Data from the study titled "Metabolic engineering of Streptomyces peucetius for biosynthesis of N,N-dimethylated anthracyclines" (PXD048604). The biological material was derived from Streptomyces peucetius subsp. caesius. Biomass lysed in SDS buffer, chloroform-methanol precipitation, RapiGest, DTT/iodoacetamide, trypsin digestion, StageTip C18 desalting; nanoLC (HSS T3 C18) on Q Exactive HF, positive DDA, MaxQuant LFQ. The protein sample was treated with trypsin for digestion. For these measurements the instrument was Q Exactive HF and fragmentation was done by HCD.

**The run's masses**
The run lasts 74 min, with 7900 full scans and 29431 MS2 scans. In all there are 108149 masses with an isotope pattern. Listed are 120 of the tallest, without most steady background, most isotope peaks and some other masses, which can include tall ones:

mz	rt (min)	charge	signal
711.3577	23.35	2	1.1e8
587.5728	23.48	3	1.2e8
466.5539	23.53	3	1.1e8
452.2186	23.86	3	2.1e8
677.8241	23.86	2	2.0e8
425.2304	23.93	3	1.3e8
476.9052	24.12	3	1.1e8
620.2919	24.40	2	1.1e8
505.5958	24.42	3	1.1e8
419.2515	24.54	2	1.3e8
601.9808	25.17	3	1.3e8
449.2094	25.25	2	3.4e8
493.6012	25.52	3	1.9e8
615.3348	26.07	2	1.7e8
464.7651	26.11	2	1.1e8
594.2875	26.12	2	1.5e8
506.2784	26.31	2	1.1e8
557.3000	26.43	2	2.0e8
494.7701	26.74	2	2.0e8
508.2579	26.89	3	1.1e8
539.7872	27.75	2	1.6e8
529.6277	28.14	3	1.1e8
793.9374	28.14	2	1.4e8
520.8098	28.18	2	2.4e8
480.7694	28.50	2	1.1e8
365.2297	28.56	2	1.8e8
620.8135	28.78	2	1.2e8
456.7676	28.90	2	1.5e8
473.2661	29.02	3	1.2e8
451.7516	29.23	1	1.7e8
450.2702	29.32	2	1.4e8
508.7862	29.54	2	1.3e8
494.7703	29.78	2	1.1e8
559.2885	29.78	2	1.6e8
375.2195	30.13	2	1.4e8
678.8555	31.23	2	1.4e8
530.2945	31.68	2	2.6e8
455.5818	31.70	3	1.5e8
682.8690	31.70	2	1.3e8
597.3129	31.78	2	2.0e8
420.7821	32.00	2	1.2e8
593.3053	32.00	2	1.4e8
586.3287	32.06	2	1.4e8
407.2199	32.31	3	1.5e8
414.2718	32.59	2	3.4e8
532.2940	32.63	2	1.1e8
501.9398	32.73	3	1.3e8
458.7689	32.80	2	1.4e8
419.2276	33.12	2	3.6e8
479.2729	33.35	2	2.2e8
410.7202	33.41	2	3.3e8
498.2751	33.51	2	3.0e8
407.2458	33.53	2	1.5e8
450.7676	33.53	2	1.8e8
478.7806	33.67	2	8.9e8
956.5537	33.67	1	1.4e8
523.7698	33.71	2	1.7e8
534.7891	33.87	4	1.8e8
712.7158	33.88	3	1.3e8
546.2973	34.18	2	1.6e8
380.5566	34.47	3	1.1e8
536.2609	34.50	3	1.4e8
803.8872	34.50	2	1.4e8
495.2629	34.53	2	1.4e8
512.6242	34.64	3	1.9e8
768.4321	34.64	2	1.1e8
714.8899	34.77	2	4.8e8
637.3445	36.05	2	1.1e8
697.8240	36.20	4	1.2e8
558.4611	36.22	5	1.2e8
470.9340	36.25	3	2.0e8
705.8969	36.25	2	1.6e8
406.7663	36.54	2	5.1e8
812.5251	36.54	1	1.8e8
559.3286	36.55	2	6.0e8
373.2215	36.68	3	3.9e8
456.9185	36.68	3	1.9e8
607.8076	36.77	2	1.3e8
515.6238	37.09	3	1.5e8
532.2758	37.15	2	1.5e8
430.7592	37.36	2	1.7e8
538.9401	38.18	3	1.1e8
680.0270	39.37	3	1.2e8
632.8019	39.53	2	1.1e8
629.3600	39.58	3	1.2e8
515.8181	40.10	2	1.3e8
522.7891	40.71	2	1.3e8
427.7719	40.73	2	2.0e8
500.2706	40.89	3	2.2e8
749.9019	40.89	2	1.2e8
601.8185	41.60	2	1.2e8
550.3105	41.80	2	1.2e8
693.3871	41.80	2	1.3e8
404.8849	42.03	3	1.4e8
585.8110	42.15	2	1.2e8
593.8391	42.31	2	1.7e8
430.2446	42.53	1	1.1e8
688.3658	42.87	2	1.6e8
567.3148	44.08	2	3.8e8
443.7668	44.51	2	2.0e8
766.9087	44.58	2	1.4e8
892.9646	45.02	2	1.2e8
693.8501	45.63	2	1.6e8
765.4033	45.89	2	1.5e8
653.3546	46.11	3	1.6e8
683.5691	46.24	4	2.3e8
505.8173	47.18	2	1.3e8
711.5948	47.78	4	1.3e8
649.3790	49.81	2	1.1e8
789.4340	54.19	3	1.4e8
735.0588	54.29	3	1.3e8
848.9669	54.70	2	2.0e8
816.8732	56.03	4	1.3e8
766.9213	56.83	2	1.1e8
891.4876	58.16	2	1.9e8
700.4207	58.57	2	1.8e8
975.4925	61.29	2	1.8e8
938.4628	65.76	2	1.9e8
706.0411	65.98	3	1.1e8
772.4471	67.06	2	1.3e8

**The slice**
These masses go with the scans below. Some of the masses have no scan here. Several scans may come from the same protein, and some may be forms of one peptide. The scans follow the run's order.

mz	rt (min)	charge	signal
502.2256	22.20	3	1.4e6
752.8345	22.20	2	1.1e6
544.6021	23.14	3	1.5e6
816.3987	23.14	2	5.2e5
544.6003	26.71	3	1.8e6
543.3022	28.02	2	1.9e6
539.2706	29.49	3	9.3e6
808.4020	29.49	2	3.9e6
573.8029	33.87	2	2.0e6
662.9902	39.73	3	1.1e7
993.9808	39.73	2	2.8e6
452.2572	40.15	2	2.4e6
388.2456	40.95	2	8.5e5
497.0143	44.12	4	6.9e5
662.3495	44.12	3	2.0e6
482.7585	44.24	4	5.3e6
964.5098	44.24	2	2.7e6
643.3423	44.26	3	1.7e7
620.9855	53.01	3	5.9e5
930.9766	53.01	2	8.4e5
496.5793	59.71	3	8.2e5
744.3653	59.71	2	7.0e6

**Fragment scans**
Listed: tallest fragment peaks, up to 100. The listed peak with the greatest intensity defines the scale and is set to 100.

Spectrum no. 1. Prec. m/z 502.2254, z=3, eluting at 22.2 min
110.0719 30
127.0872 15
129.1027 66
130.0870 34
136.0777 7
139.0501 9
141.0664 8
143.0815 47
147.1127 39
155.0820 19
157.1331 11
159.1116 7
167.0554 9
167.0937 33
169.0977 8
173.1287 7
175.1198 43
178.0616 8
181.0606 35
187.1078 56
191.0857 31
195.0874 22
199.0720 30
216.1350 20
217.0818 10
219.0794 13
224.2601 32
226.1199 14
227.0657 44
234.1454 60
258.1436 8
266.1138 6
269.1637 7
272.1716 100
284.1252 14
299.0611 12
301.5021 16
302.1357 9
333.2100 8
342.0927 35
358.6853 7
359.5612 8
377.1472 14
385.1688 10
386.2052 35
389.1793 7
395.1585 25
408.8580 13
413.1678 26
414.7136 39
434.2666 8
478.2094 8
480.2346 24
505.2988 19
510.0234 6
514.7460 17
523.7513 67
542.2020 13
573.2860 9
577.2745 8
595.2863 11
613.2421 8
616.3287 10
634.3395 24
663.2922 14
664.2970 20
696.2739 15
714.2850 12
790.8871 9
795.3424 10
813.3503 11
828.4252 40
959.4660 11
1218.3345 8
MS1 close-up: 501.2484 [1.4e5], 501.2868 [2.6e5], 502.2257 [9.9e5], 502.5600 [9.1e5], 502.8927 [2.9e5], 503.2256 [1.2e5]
Fragment ions: 147.1127 is y1, 234.1454 is y2, 333.2100 is y3, 434.2666 is y4, 505.2988 is y5, 634.3395 is y6, 386.2052 is y7^2, 828.4252 is y8, 414.7136 is y8^2, 959.4660 is y9, 480.2346 is y9^2, 523.7513 is y10^2, 573.2860 is y11^2, 129.1027 is y1-H2O, 130.0870 is y1-NH3, 216.1350 is y2-H2O, 616.3287 is y6-H2O, 514.7460 is y10-H2O^2, 227.0657 is b2-H2O, 342.0927 is b3-H2O, 217.0818 is a2, 284.1252 is internal DVS-H2O, 302.1357 is internal DVS, 110.0719 is H immonium
Peptide: EDDVSMGHEATVSK (near certain, 99%)
From: Fe-S cluster assembly protein SufB (sufB, A0ABY6I3C7)

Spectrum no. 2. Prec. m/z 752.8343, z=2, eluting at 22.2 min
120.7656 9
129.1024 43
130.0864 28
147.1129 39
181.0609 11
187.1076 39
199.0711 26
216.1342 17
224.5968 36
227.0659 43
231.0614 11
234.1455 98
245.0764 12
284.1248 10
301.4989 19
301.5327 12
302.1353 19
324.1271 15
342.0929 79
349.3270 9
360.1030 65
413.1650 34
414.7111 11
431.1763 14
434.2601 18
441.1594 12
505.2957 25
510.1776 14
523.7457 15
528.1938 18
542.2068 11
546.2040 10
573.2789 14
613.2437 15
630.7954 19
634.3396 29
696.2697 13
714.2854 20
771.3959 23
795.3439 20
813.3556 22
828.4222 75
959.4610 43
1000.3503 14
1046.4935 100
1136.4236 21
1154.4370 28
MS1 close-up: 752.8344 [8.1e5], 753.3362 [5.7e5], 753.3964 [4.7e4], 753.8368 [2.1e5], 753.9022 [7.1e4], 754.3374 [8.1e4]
Same neutral mass as scan 1, at another charge and at about the same time. Shared peaks include scan 1's y4, y5, y6, y8, y8^2, y9, y10^2 and y11^2.
Fragment ions: 147.1129 is y1, 234.1455 is y2, 434.2601 is y4, 505.2957 is y5, 634.3396 is y6, 771.3959 is y7, 828.4222 is y8, 414.7111 is y8^2, 959.4610 is y9, 1046.4935 is y10, 523.7457 is y10^2, 573.2789 is y11^2, 630.7954 is y12^2, 245.0764 is b2, 360.1030 is b3, 546.2040 is b5, 1000.3503 is b9, 129.1024 is y1-H2O, 130.0864 is y1-NH3, 216.1342 is y2-H2O, 227.0659 is b2-H2O, 342.0929 is b3-H2O, 441.1594 is b4-H2O, 528.1938 is b5-H2O, 1154.4370 is b11-H2O, 187.1076 is internal VS, 231.0614 is internal DD, 284.1248 is internal DVS-H2O, 302.1353 is internal DVS, 324.1271 is internal GHE
Peptide: EDDVSMGHEATVSK (near certain, 99%)
From: Fe-S cluster assembly protein SufB (sufB, A0ABY6I3C7)

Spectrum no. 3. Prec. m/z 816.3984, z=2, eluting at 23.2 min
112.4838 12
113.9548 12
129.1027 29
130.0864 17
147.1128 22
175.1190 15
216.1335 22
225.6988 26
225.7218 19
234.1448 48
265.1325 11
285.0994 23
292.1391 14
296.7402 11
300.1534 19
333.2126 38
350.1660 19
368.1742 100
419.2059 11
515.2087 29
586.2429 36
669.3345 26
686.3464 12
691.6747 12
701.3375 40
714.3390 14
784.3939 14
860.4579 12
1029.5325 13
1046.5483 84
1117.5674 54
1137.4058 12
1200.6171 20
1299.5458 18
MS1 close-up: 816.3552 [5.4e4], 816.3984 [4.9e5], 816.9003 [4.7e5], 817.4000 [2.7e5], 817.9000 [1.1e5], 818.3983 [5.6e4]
Fragment ions: 147.1128 is y1, 234.1448 is y2, 333.2126 is y3, 1046.5483 is y10, 1117.5674 is y11, 701.3375 is y13^2, 368.1742 is b3, 515.2087 is b4, 586.2429 is b5, 129.1027 is y1-H2O, 130.0864 is y1-NH3, 216.1335 is y2-H2O, 1029.5325 is y10-NH3, 1200.6171 is y12-CH4SO, 350.1660 is b3-H2O, 784.3939 is prec-CH4SO^2, 285.0994 is internal HM[Oxidation]
Peptide: MVHM[Oxidation]APNTSSNIVSK (near certain, 99%)
From: Fe-S cluster assembly protein SufB (sufB, A0ABY6I3C7)

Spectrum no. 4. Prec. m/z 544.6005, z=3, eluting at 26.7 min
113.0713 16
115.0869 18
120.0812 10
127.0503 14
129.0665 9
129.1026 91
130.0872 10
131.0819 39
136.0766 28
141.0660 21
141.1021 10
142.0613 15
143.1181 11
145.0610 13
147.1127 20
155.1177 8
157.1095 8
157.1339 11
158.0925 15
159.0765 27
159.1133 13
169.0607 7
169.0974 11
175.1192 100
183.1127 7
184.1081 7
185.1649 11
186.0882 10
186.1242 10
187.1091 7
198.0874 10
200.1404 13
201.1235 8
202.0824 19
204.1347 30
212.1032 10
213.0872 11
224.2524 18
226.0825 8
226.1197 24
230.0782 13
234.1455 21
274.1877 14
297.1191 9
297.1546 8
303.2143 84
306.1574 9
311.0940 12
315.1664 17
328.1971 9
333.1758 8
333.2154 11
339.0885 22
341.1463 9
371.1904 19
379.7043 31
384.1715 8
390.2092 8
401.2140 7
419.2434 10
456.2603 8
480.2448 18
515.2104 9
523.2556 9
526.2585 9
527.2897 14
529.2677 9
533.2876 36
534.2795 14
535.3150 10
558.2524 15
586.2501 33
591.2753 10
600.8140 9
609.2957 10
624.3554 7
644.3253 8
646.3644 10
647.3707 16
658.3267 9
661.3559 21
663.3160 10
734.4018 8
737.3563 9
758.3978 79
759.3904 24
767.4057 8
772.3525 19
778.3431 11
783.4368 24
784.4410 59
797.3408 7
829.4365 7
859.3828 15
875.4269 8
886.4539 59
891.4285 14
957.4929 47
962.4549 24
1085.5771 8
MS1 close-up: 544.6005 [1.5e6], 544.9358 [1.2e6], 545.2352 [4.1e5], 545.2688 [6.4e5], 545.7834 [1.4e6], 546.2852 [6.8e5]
Fragment ions: 147.1127 is y1, 234.1455 is y2, 333.2154 is y3, 647.3707 is y6, 734.4018 is y7, 384.1715 is b3, 515.2104 is b4, 586.2501 is b5, 797.3408 is b7, 129.1026 is y1-H2O, 130.0872 is y1-NH3, 183.1127 is b2-CH4SO, 558.2524 is a5
Peptide: M[Oxidation]VHMAPNTSSNIVSK (toss-up, 45%); alternatively MVHM[Oxidation]APNTSSNIVSK (toss-up, 40%)
The peaks do not settle the modification site.
From: Fe-S cluster assembly protein SufB (sufB, A0ABY6I3C7)

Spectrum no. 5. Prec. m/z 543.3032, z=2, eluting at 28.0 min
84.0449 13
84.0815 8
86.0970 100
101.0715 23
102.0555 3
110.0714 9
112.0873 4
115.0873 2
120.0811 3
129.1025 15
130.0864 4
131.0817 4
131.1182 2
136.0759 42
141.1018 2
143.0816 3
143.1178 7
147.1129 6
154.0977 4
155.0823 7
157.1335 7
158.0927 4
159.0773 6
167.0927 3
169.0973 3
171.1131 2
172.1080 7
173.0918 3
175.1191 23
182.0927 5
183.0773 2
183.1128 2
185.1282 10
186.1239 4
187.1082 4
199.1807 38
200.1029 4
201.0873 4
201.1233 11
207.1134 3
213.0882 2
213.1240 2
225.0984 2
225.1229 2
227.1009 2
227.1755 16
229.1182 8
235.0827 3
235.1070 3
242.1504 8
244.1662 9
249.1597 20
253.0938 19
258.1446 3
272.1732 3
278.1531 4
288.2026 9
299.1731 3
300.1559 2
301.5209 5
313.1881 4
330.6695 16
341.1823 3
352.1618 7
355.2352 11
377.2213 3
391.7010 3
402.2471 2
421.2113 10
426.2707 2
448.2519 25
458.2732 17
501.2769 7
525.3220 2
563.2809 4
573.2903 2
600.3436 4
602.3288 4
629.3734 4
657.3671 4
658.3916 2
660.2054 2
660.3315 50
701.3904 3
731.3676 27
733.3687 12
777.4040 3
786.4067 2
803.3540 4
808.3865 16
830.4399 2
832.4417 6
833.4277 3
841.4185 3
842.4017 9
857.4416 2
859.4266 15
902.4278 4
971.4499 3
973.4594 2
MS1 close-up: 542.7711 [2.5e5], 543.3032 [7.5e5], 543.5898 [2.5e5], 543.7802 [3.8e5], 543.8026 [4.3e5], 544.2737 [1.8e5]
Fragment ions: 175.1191 is y1, 448.2519 is y4, 563.2809 is y5, 660.3315 is y6, 330.6695 is y6^2, 731.3676 is y7, 859.4266 is y8, 227.1755 is b2, 355.2352 is b3, 426.2707 is b4, 158.0927 is y1-NH3, 841.4185 is y8-H2O, 842.4017 is y8-NH3, 421.2113 is y8-H2O^2, 199.1807 is a2, 141.1018 is internal AP-CO, 155.0823 is internal TA-H2O, 169.0973 is internal AP, 172.1080 is internal QA-CO, 173.0918 is internal TA, 200.1029 is internal QA, 213.0882 is internal PD, 242.1504 is internal LQ, 313.1881 is internal LQA, 84.0449 is Q-NH3 immonium, 86.0970 is L/I immonium, 101.0715 is Q immonium, 112.0873 is R-NH3 immonium
Peptide: LLQAPDTATR (near certain, 99%)
From: LON peptidase substrate-binding domain-containing protein (OGH68_08960, A0ABY6I437)

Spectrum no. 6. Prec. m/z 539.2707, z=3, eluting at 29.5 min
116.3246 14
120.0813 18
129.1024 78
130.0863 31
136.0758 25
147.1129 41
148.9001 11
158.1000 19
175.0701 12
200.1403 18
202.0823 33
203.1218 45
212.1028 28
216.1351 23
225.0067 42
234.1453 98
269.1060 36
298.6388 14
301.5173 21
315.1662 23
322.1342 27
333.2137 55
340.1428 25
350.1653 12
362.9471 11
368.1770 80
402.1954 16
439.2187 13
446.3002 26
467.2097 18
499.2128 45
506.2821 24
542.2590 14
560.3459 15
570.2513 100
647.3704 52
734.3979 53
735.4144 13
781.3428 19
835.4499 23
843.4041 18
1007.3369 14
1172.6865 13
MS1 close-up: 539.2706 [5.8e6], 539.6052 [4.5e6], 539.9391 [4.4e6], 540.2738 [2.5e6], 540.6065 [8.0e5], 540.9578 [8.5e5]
Compared with scan 3, the neutral mass is about 15.99 Da lighter. Shared peaks include scan 3's b3, y1, y2 and y3. Moved by the same mass: that scan's b4 to 499.2128, b5 to 570.2513.
Fragment ions: 147.1129 is y1, 234.1453 is y2, 333.2137 is y3, 446.3002 is y4, 560.3459 is y5, 647.3704 is y6, 734.3979 is y7, 835.4499 is y8, 368.1770 is b3, 499.2128 is b4, 570.2513 is b5, 781.3428 is b7, 129.1024 is y1-H2O, 130.0863 is y1-NH3, 216.1351 is y2-H2O, 350.1653 is b3-H2O, 203.1218 is a2, 542.2590 is a5, 175.0701 is internal SS, 202.0823 is internal SN, 212.1028 is internal PN, 269.1060 is internal HM, 315.1662 is internal SNI, 340.1428 is internal HMA, 402.1954 is internal SSNI
Peptide: MVHMAPNTSSNIVSK (near certain, 98%)
From: Fe-S cluster assembly protein SufB (sufB, A0ABY6I3C7)

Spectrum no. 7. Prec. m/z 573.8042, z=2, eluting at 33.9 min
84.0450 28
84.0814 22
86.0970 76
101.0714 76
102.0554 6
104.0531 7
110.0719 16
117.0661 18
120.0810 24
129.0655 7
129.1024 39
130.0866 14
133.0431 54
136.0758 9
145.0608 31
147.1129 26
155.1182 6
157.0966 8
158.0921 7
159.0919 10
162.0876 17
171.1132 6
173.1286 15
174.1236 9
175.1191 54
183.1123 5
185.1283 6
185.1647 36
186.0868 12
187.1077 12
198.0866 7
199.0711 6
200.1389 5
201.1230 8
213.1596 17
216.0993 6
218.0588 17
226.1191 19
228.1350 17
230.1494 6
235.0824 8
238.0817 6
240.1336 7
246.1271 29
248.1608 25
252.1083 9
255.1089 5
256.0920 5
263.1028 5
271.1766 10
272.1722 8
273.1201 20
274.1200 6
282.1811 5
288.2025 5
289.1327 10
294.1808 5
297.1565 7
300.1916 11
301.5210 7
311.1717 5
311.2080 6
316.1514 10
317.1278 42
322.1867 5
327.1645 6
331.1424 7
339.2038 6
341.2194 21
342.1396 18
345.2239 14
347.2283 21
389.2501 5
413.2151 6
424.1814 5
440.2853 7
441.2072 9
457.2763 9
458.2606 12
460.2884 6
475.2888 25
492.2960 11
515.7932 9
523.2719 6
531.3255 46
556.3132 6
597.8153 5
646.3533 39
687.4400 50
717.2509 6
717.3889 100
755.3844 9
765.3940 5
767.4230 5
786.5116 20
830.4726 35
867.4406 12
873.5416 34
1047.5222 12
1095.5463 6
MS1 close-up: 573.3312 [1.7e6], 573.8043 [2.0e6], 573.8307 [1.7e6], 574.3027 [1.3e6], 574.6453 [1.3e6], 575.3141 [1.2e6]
Fragment ions: 175.1191 is y1, 288.2025 is y2, 389.2501 is y3, 460.2884 is y4, 531.3255 is y5, 646.3533 is y6, 717.3889 is y7, 830.4726 is y8, 1047.5222 is y10, 157.0966 is b2, 317.1278 is b3, 158.0921 is y1-NH3, 271.1766 is y2-NH3, 129.1024 is a2, 289.1327 is a3, 331.1424 is internal GC[Carbamidomethyl]I, 86.0970 is L/I immonium, 133.0431 is C(cam) immonium
Peptide: VGC[Carbamidomethyl]IADAATIR (near certain, 99%)
From: LON peptidase substrate-binding domain-containing protein (OGH68_08960, A0ABY6I437)

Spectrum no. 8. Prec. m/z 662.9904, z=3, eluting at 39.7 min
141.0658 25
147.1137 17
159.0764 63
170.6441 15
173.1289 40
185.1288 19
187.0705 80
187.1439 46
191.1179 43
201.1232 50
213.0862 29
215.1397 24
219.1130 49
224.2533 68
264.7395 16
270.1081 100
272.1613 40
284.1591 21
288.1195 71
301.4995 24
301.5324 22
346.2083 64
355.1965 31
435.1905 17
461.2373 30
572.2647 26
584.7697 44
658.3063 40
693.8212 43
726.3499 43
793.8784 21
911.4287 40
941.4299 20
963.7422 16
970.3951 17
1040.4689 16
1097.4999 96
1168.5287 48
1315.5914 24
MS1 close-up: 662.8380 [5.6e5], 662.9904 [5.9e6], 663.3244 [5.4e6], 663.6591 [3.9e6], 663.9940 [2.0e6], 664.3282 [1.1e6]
Fragment ions: 147.1137 is y1, 346.2083 is y4, 461.2373 is y5, 726.3499 is y7, 911.4287 is y9, 1040.4689 is y10, 1097.4999 is y11, 1168.5287 is y12, 584.7697 is y12^2, 1315.5914 is y13, 658.3063 is y13^2, 693.8212 is y14^2, 793.8784 is y16^2, 187.0705 is b2, 288.1195 is b3, 201.1232 is y2-NH3, 572.2647 is y6-NH3, 270.1081 is b3-H2O, 159.0764 is a2, 185.1288 is internal IA, 187.1439 is internal TL-CO, 191.1179 is internal AF-CO, 215.1397 is internal TL, 219.1130 is internal AF, 272.1613 is internal SIA
Peptide: GETLSIAFAGEGQHQDAGAK (near certain, 99%)
From: Fe-S cluster assembly protein SufB (sufB, A0ABY6I3C7)

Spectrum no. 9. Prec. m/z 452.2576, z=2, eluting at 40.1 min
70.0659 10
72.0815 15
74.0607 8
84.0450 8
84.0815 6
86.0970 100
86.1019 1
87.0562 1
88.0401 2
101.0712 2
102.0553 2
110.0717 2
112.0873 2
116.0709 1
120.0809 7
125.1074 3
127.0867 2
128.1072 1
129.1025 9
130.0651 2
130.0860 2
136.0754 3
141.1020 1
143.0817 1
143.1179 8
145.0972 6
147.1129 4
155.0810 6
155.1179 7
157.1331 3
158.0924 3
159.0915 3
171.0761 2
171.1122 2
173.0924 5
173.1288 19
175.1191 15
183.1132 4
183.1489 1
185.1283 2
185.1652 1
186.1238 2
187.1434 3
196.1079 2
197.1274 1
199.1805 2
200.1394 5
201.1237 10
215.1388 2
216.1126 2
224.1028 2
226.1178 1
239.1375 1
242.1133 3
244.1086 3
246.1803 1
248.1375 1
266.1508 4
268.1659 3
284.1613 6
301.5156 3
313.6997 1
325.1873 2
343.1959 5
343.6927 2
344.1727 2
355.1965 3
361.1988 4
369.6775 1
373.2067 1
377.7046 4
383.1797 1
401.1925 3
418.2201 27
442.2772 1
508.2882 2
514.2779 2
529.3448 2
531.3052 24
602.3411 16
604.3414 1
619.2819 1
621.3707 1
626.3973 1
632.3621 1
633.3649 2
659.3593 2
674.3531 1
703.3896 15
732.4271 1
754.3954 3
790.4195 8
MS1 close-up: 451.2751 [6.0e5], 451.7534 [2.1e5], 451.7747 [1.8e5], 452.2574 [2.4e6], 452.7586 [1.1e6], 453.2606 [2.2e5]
Fragment ions: 175.1191 is y1, 361.1988 is y2, 418.2201 is y3, 531.3052 is y4, 602.3411 is y5, 703.3896 is y6, 790.4195 is y7, 201.1237 is b2, 373.2067 is b4, 158.0924 is y1-NH3, 344.1727 is y2-NH3, 401.1925 is y3-NH3, 514.2779 is y4-NH3, 343.1959 is y6-H2O^2, 183.1132 is b2-H2O, 284.1613 is b3-H2O, 355.1965 is b4-H2O, 173.1288 is a2, 143.1179 is internal LG-CO, 145.0972 is internal TA-CO, 155.0810 is internal TA-H2O, 157.1331 is internal AL-CO, 171.1122 is internal LG, 173.0924 is internal TA, 185.1283 is internal AL, 216.1126 is internal GW-CO, 244.1086 is internal GW, 74.0607 is T immonium, 86.0970 is L/I immonium, 112.0873 is R-NH3 immonium, 159.0915 is W immonium
Peptide: LSTALGWR (near certain, 99%)
From: AIM24 family protein (OGH68_25225, A0ABY6IBT3)

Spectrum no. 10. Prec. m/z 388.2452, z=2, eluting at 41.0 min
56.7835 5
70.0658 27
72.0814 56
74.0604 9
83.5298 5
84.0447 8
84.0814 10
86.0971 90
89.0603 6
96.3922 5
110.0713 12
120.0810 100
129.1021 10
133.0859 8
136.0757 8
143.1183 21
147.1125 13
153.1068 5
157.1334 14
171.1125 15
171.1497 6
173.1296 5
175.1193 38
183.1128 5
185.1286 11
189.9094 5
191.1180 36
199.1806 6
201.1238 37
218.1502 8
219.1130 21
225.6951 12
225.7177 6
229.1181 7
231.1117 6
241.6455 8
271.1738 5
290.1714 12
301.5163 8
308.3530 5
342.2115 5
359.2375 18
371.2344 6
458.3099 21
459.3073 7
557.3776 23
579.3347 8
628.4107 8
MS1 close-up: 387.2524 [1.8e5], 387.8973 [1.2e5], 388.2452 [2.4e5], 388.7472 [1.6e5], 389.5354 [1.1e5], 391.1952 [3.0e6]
Fragment ions: 175.1193 is y1, 359.2375 is y3, 458.3099 is y4, 557.3776 is y5, 628.4107 is y6, 219.1130 is b2, 271.1738 is y2-NH3, 342.2115 is y3-NH3, 191.1180 is a2, 143.1183 is internal AV-CO, 157.1334 is internal AI-CO, 171.1125 is internal AV, 185.1286 is internal AI, 72.0814 is V immonium, 86.0971 is L/I immonium, 120.0810 is F immonium
Peptide: FAVVAIR (near certain, 99%)
From: LON peptidase substrate-binding domain-containing protein (OGH68_08960, A0ABY6I437)

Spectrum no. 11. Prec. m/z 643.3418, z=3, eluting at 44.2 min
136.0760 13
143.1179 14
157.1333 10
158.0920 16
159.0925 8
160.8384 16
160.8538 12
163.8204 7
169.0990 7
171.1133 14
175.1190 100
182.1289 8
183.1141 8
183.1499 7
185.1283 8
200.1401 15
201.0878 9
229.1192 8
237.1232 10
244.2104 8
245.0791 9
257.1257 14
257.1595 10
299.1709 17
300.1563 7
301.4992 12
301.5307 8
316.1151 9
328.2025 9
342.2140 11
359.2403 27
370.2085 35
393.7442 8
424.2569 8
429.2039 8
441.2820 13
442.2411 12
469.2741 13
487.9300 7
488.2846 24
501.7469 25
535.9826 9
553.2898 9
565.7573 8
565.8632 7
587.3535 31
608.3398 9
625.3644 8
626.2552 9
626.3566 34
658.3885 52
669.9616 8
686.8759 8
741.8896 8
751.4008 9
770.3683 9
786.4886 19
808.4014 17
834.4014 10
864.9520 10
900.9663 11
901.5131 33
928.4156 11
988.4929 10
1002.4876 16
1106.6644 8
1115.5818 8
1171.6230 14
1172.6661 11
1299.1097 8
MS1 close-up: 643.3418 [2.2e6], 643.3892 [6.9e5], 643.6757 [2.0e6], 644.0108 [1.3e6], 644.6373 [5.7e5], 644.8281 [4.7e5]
Fragment ions: 175.1190 is y1, 359.2403 is y3, 488.2846 is y4, 587.3535 is y5, 658.3885 is y6, 786.4886 is y7, 393.7442 is y7^2, 901.5131 is y8, 808.4014 is y15^2, 864.9520 is y16^2, 200.1401 is b2, 158.0920 is y1-NH3, 342.2140 is y3-NH3, 741.8896 is y14-H2O^2, 182.1289 is b2-H2O, 183.1141 is b2-NH3, 143.1179 is internal AV-CO, 157.1333 is internal AL-CO, 171.1133 is internal AV, 185.1283 is internal AL, 201.0878 is internal EA, 229.1192 is internal LD, 245.0791 is internal DE, 300.1563 is internal ALD, 316.1151 is internal DEA
Peptide: KALDEAEGNVDKAVEALR (near certain, 99%)

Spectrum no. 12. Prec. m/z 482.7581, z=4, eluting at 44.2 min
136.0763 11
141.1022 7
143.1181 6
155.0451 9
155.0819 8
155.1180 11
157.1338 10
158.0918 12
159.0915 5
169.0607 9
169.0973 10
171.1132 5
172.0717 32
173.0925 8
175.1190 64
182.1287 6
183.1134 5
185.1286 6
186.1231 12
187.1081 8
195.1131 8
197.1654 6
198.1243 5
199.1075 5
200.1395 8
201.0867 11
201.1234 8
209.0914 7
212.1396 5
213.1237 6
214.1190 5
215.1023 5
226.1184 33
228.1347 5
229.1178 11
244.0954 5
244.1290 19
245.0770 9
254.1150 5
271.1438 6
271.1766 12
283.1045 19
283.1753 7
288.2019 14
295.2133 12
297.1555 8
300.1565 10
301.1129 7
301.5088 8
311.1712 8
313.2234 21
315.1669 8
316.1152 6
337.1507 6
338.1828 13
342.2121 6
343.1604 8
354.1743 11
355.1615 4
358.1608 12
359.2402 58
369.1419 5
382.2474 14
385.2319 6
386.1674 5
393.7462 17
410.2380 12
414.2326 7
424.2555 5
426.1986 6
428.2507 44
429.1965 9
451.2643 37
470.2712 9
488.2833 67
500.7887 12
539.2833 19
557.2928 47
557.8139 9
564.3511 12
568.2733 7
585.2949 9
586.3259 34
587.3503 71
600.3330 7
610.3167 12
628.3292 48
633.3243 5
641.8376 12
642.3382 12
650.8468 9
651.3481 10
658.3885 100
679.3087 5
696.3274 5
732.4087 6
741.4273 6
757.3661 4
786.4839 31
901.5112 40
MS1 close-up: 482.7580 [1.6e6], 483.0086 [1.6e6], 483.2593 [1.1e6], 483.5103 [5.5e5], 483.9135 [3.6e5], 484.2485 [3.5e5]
Same neutral mass as scan 11, in a different charge state and at about the same time. Recurring here: that scan's y1, y3, y4, y5, y6, y7, y7^2 and y8.
Fragment ions: 175.1190 is y1, 288.2019 is y2, 359.2402 is y3, 488.2833 is y4, 587.3503 is y5, 658.3885 is y6, 786.4839 is y7, 393.7462 is y7^2, 901.5112 is y8, 500.7887 is y9^2, 557.8139 is y10^2, 586.3259 is y11^2, 650.8468 is y12^2, 200.1395 is b2, 313.2234 is b3, 428.2507 is b4, 557.2928 is b5, 628.3292 is b6, 757.3661 is b7, 158.0918 is y1-NH3, 271.1766 is y2-NH3, 342.2121 is y3-NH3, 470.2712 is y4-H2O, 385.2319 is y7-NH3^2, 641.8376 is y12-H2O^2, 642.3382 is y12-NH3^2, 182.1287 is b2-H2O, 183.1134 is b2-NH3, 295.2133 is b3-H2O, 410.2380 is b4-H2O, 539.2833 is b5-H2O, 610.3167 is b6-H2O, 600.3330 is a6, 143.1181 is internal AV-CO, 157.1338 is internal AL-CO, 171.1132 is internal AV, 172.0717 is internal GN, 173.0925 is internal EA-CO, 185.1286 is internal AL, 186.1231 is internal NV-CO, 187.1081 is internal VD-CO, 201.0867 is internal EA, 201.1234 is internal LD-CO, 214.1190 is internal NV, 215.1023 is internal VD, 229.1178 is internal LD, 244.1290 is internal DK, 245.0770 is internal DE, 283.1045 is internal EGN-H2O, 300.1565 is internal ALD, 301.1129 is internal EGN, 315.1669 is internal DKA, 316.1152 is internal DEA, 358.1608 is internal LDE, 386.1674 is internal GNVD, 414.2326 is internal VDKA, 429.1965 is internal ALDE, 651.3481 is y12^2 iso1
Peptide: KALDEAEGNVDKAVEALR (near certain, 99%)

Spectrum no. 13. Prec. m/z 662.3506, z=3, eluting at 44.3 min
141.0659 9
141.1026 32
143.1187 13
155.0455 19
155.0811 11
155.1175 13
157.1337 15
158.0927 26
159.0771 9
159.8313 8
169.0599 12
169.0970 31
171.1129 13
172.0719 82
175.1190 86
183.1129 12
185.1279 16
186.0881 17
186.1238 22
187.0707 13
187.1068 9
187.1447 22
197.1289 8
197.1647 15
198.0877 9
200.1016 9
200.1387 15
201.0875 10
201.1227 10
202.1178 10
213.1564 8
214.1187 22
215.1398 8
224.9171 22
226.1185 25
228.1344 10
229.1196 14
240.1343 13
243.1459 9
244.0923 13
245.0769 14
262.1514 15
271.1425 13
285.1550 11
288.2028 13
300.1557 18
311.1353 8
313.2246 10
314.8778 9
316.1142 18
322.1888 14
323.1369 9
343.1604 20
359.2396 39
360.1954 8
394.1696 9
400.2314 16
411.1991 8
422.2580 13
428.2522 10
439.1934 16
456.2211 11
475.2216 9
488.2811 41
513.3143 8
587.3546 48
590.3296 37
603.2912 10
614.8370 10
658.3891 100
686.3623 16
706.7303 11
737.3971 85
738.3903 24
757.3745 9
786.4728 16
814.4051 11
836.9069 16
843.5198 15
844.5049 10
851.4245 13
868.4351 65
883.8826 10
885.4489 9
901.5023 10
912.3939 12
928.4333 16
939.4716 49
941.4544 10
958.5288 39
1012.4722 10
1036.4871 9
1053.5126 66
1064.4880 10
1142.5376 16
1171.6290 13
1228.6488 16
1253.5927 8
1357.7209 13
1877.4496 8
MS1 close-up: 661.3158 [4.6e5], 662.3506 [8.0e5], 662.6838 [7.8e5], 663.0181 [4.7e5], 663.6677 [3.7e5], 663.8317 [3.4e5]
Compared with scan 11, the neutral mass is about 57.03 Da heavier. Shared peaks include scan 11's b2, y1, y3, y4, y5 and y6. Moved by the same mass, divided by the ion's charge: scan 11's y7 to 843.5198, y7^2 to 422.2580, y8 to 958.5288, y15^2 to 836.9069.
Fragment ions: 175.1190 is y1, 288.2028 is y2, 359.2396 is y3, 488.2811 is y4, 587.3546 is y5, 658.3891 is y6, 843.5198 is y7, 422.2580 is y7^2, 958.5288 is y8, 1171.6290 is y10, 1228.6488 is y11, 614.8370 is y11^2, 1357.7209 is y12, 836.9069 is y15^2, 200.1387 is b2, 313.2246 is b3, 428.2522 is b4, 757.3745 is b7, 814.4051 is b8, 928.4333 is b9, 1142.5376 is b11, 158.0927 is y1-NH3, 183.1129 is b2-NH3, 271.1425 is internal GNV, 300.1557 is internal ALD, 316.1142 is internal DEA
Peptide: KALDEAEGNVDK[Carbamidomethyl]AVEALR (very likely, 90%)

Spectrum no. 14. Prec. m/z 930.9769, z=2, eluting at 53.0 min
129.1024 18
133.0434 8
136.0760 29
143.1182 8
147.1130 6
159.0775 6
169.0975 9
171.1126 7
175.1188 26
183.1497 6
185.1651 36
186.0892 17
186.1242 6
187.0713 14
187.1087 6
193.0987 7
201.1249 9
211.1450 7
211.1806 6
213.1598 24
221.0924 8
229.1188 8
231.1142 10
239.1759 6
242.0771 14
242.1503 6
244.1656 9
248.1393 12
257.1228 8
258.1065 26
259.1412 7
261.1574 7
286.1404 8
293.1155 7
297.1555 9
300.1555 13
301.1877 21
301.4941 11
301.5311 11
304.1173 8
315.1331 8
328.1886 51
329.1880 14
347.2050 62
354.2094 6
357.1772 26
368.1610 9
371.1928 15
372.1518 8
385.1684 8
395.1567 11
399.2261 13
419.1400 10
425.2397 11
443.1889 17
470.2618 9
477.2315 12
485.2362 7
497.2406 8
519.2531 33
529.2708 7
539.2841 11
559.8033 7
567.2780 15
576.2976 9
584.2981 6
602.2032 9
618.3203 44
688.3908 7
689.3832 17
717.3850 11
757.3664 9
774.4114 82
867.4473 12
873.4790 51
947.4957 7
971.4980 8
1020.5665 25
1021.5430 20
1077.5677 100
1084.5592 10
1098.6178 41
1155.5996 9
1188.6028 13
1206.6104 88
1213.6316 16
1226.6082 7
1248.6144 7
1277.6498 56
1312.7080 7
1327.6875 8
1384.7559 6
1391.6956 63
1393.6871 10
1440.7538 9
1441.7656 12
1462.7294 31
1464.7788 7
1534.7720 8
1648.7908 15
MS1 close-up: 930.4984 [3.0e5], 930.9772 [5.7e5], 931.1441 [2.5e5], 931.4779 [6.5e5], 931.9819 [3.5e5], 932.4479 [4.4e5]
Fragment ions: 175.1188 is y1, 347.2050 is y3, 519.2531 is y5, 618.3203 is y6, 717.3850 is y7, 774.4114 is y8, 873.4790 is y9, 1077.5677 is y11, 539.2841 is y11^2, 1206.6104 is y12, 1277.6498 is y13, 1391.6956 is y14, 1462.7294 is y15, 1648.7908 is y17, 213.1598 is b2, 328.1886 is b3, 399.2261 is b4, 470.2618 is b5, 584.2981 is b6, 259.1412 is y2-NH3, 1188.6028 is y12-H2O, 567.2780 is b6-NH3, 1226.6082 is b13-NH3, 185.1651 is a2, 159.0775 is internal DA-CO, 186.0892 is internal AN, 187.0713 is internal DA, 201.1249 is internal ID-CO, 229.1188 is internal ID, 257.1228 is internal AAN, 258.1065 is internal DAA, 300.1555 is internal IDA, 371.1928 is internal IDAA, 372.1518 is internal DAAN
Peptide: VIDAANAEGFVGVVGDATR (near certain, 99%)

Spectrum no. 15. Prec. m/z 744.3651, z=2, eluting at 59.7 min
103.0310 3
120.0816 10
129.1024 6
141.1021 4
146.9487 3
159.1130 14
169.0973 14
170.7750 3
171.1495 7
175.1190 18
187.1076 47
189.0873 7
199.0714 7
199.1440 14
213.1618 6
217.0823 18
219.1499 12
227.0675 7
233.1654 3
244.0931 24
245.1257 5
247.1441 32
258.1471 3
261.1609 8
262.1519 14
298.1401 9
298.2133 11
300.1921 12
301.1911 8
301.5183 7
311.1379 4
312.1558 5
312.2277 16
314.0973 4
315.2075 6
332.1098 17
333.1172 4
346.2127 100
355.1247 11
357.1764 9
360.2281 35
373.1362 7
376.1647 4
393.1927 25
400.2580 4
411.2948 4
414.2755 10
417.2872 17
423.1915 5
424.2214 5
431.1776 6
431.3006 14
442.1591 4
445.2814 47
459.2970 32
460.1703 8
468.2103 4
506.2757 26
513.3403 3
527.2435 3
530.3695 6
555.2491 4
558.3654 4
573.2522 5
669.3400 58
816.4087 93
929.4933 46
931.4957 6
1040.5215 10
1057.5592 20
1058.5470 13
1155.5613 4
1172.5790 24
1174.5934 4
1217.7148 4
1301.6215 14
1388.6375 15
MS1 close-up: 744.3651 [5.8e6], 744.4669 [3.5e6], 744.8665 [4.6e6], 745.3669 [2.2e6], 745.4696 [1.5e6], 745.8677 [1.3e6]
Fragment ions: 175.1190 is y1, 262.1519 is y2, 393.1927 is y3, 506.2757 is y4, 669.3400 is y5, 816.4087 is y6, 929.4933 is y7, 1057.5592 is y8, 1172.5790 is y9, 1301.6215 is y10, 187.1076 is b2, 431.1776 is b4, 245.1257 is y2-NH3, 376.1647 is y3-NH3, 1040.5215 is y8-NH3, 1155.5613 is y9-NH3, 169.0973 is b2-H2O, 298.1401 is b3-H2O, 159.1130 is a2, 189.0873 is internal SE-CO, 199.0714 is internal SE-H2O, 217.0823 is internal SE, 233.1654 is internal LF-CO, 244.0931 is internal DQ, 261.1609 is internal LF, 311.1379 is internal FY, 314.0973 is internal SED-H2O, 332.1098 is internal SED, 355.1247 is internal EDQ-H2O, 357.1764 is internal DQL, 373.1362 is internal EDQ, 424.2214 is internal LFY, 460.1703 is internal SEDQ, 120.0816 is F immonium
Peptide: VSEDQLFYLMSR (near certain, 99%)
From: Fe-S cluster assembly protein SufB (sufB, A0ABY6I3C7)

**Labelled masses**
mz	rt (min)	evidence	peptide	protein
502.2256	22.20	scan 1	EDDVSMGHEATVSK	sufB
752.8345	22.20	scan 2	EDDVSMGHEATVSK	sufB
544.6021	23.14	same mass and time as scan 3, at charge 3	MVHM[Oxidation]APNTSSNIVSK	sufB
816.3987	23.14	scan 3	MVHM[Oxidation]APNTSSNIVSK	sufB
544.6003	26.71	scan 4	M[Oxidation]VHMAPNTSSNIVSK (site uncertain)	sufB
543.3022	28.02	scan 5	LLQAPDTATR	LON peptidase substrate-binding domain-containing protein (A0ABY6I437)
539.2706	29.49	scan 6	MVHMAPNTSSNIVSK	sufB
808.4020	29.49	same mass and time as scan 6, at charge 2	MVHMAPNTSSNIVSK	sufB
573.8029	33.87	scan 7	VGC[Carbamidomethyl]IADAATIR	LON peptidase substrate-binding domain-containing protein (A0ABY6I437)
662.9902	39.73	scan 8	GETLSIAFAGEGQHQDAGAK	sufB
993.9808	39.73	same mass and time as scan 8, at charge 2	GETLSIAFAGEGQHQDAGAK	sufB
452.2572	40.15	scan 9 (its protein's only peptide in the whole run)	LSTALGWR	AIM24 family protein (A0ABY6IBT3) (rests on one peptide)
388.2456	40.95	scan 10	FAVVAIR	LON peptidase substrate-binding domain-containing protein (A0ABY6I437)
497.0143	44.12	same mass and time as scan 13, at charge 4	KALDEAEGNVDK[Carbamidomethyl]AVEALR	-
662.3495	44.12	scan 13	KALDEAEGNVDK[Carbamidomethyl]AVEALR	-
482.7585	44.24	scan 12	KALDEAEGNVDKAVEALR	-
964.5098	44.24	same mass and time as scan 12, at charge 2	KALDEAEGNVDKAVEALR	-
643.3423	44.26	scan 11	KALDEAEGNVDKAVEALR	-
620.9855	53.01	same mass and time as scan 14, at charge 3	VIDAANAEGFVGVVGDATR	-
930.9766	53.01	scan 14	VIDAANAEGFVGVVGDATR	-
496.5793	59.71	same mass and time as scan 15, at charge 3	VSEDQLFYLMSR	sufB
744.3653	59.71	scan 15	VSEDQLFYLMSR	sufB

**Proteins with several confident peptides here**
- Scans 1, 2, 3, 4, 6, 8 and 15: 4 peptides of Fe-S cluster assembly protein SufB (sufB, A0ABY6I3C7). These scans cover residues 319-353 and 404-429 of its 473 residues.
- Scans 5, 7 and 10: 3 peptides of LON peptidase substrate-binding domain-containing protein (OGH68_08960, A0ABY6I437). These scans cover residues 48-54, 92-102 and 203-212 of its 246 residues.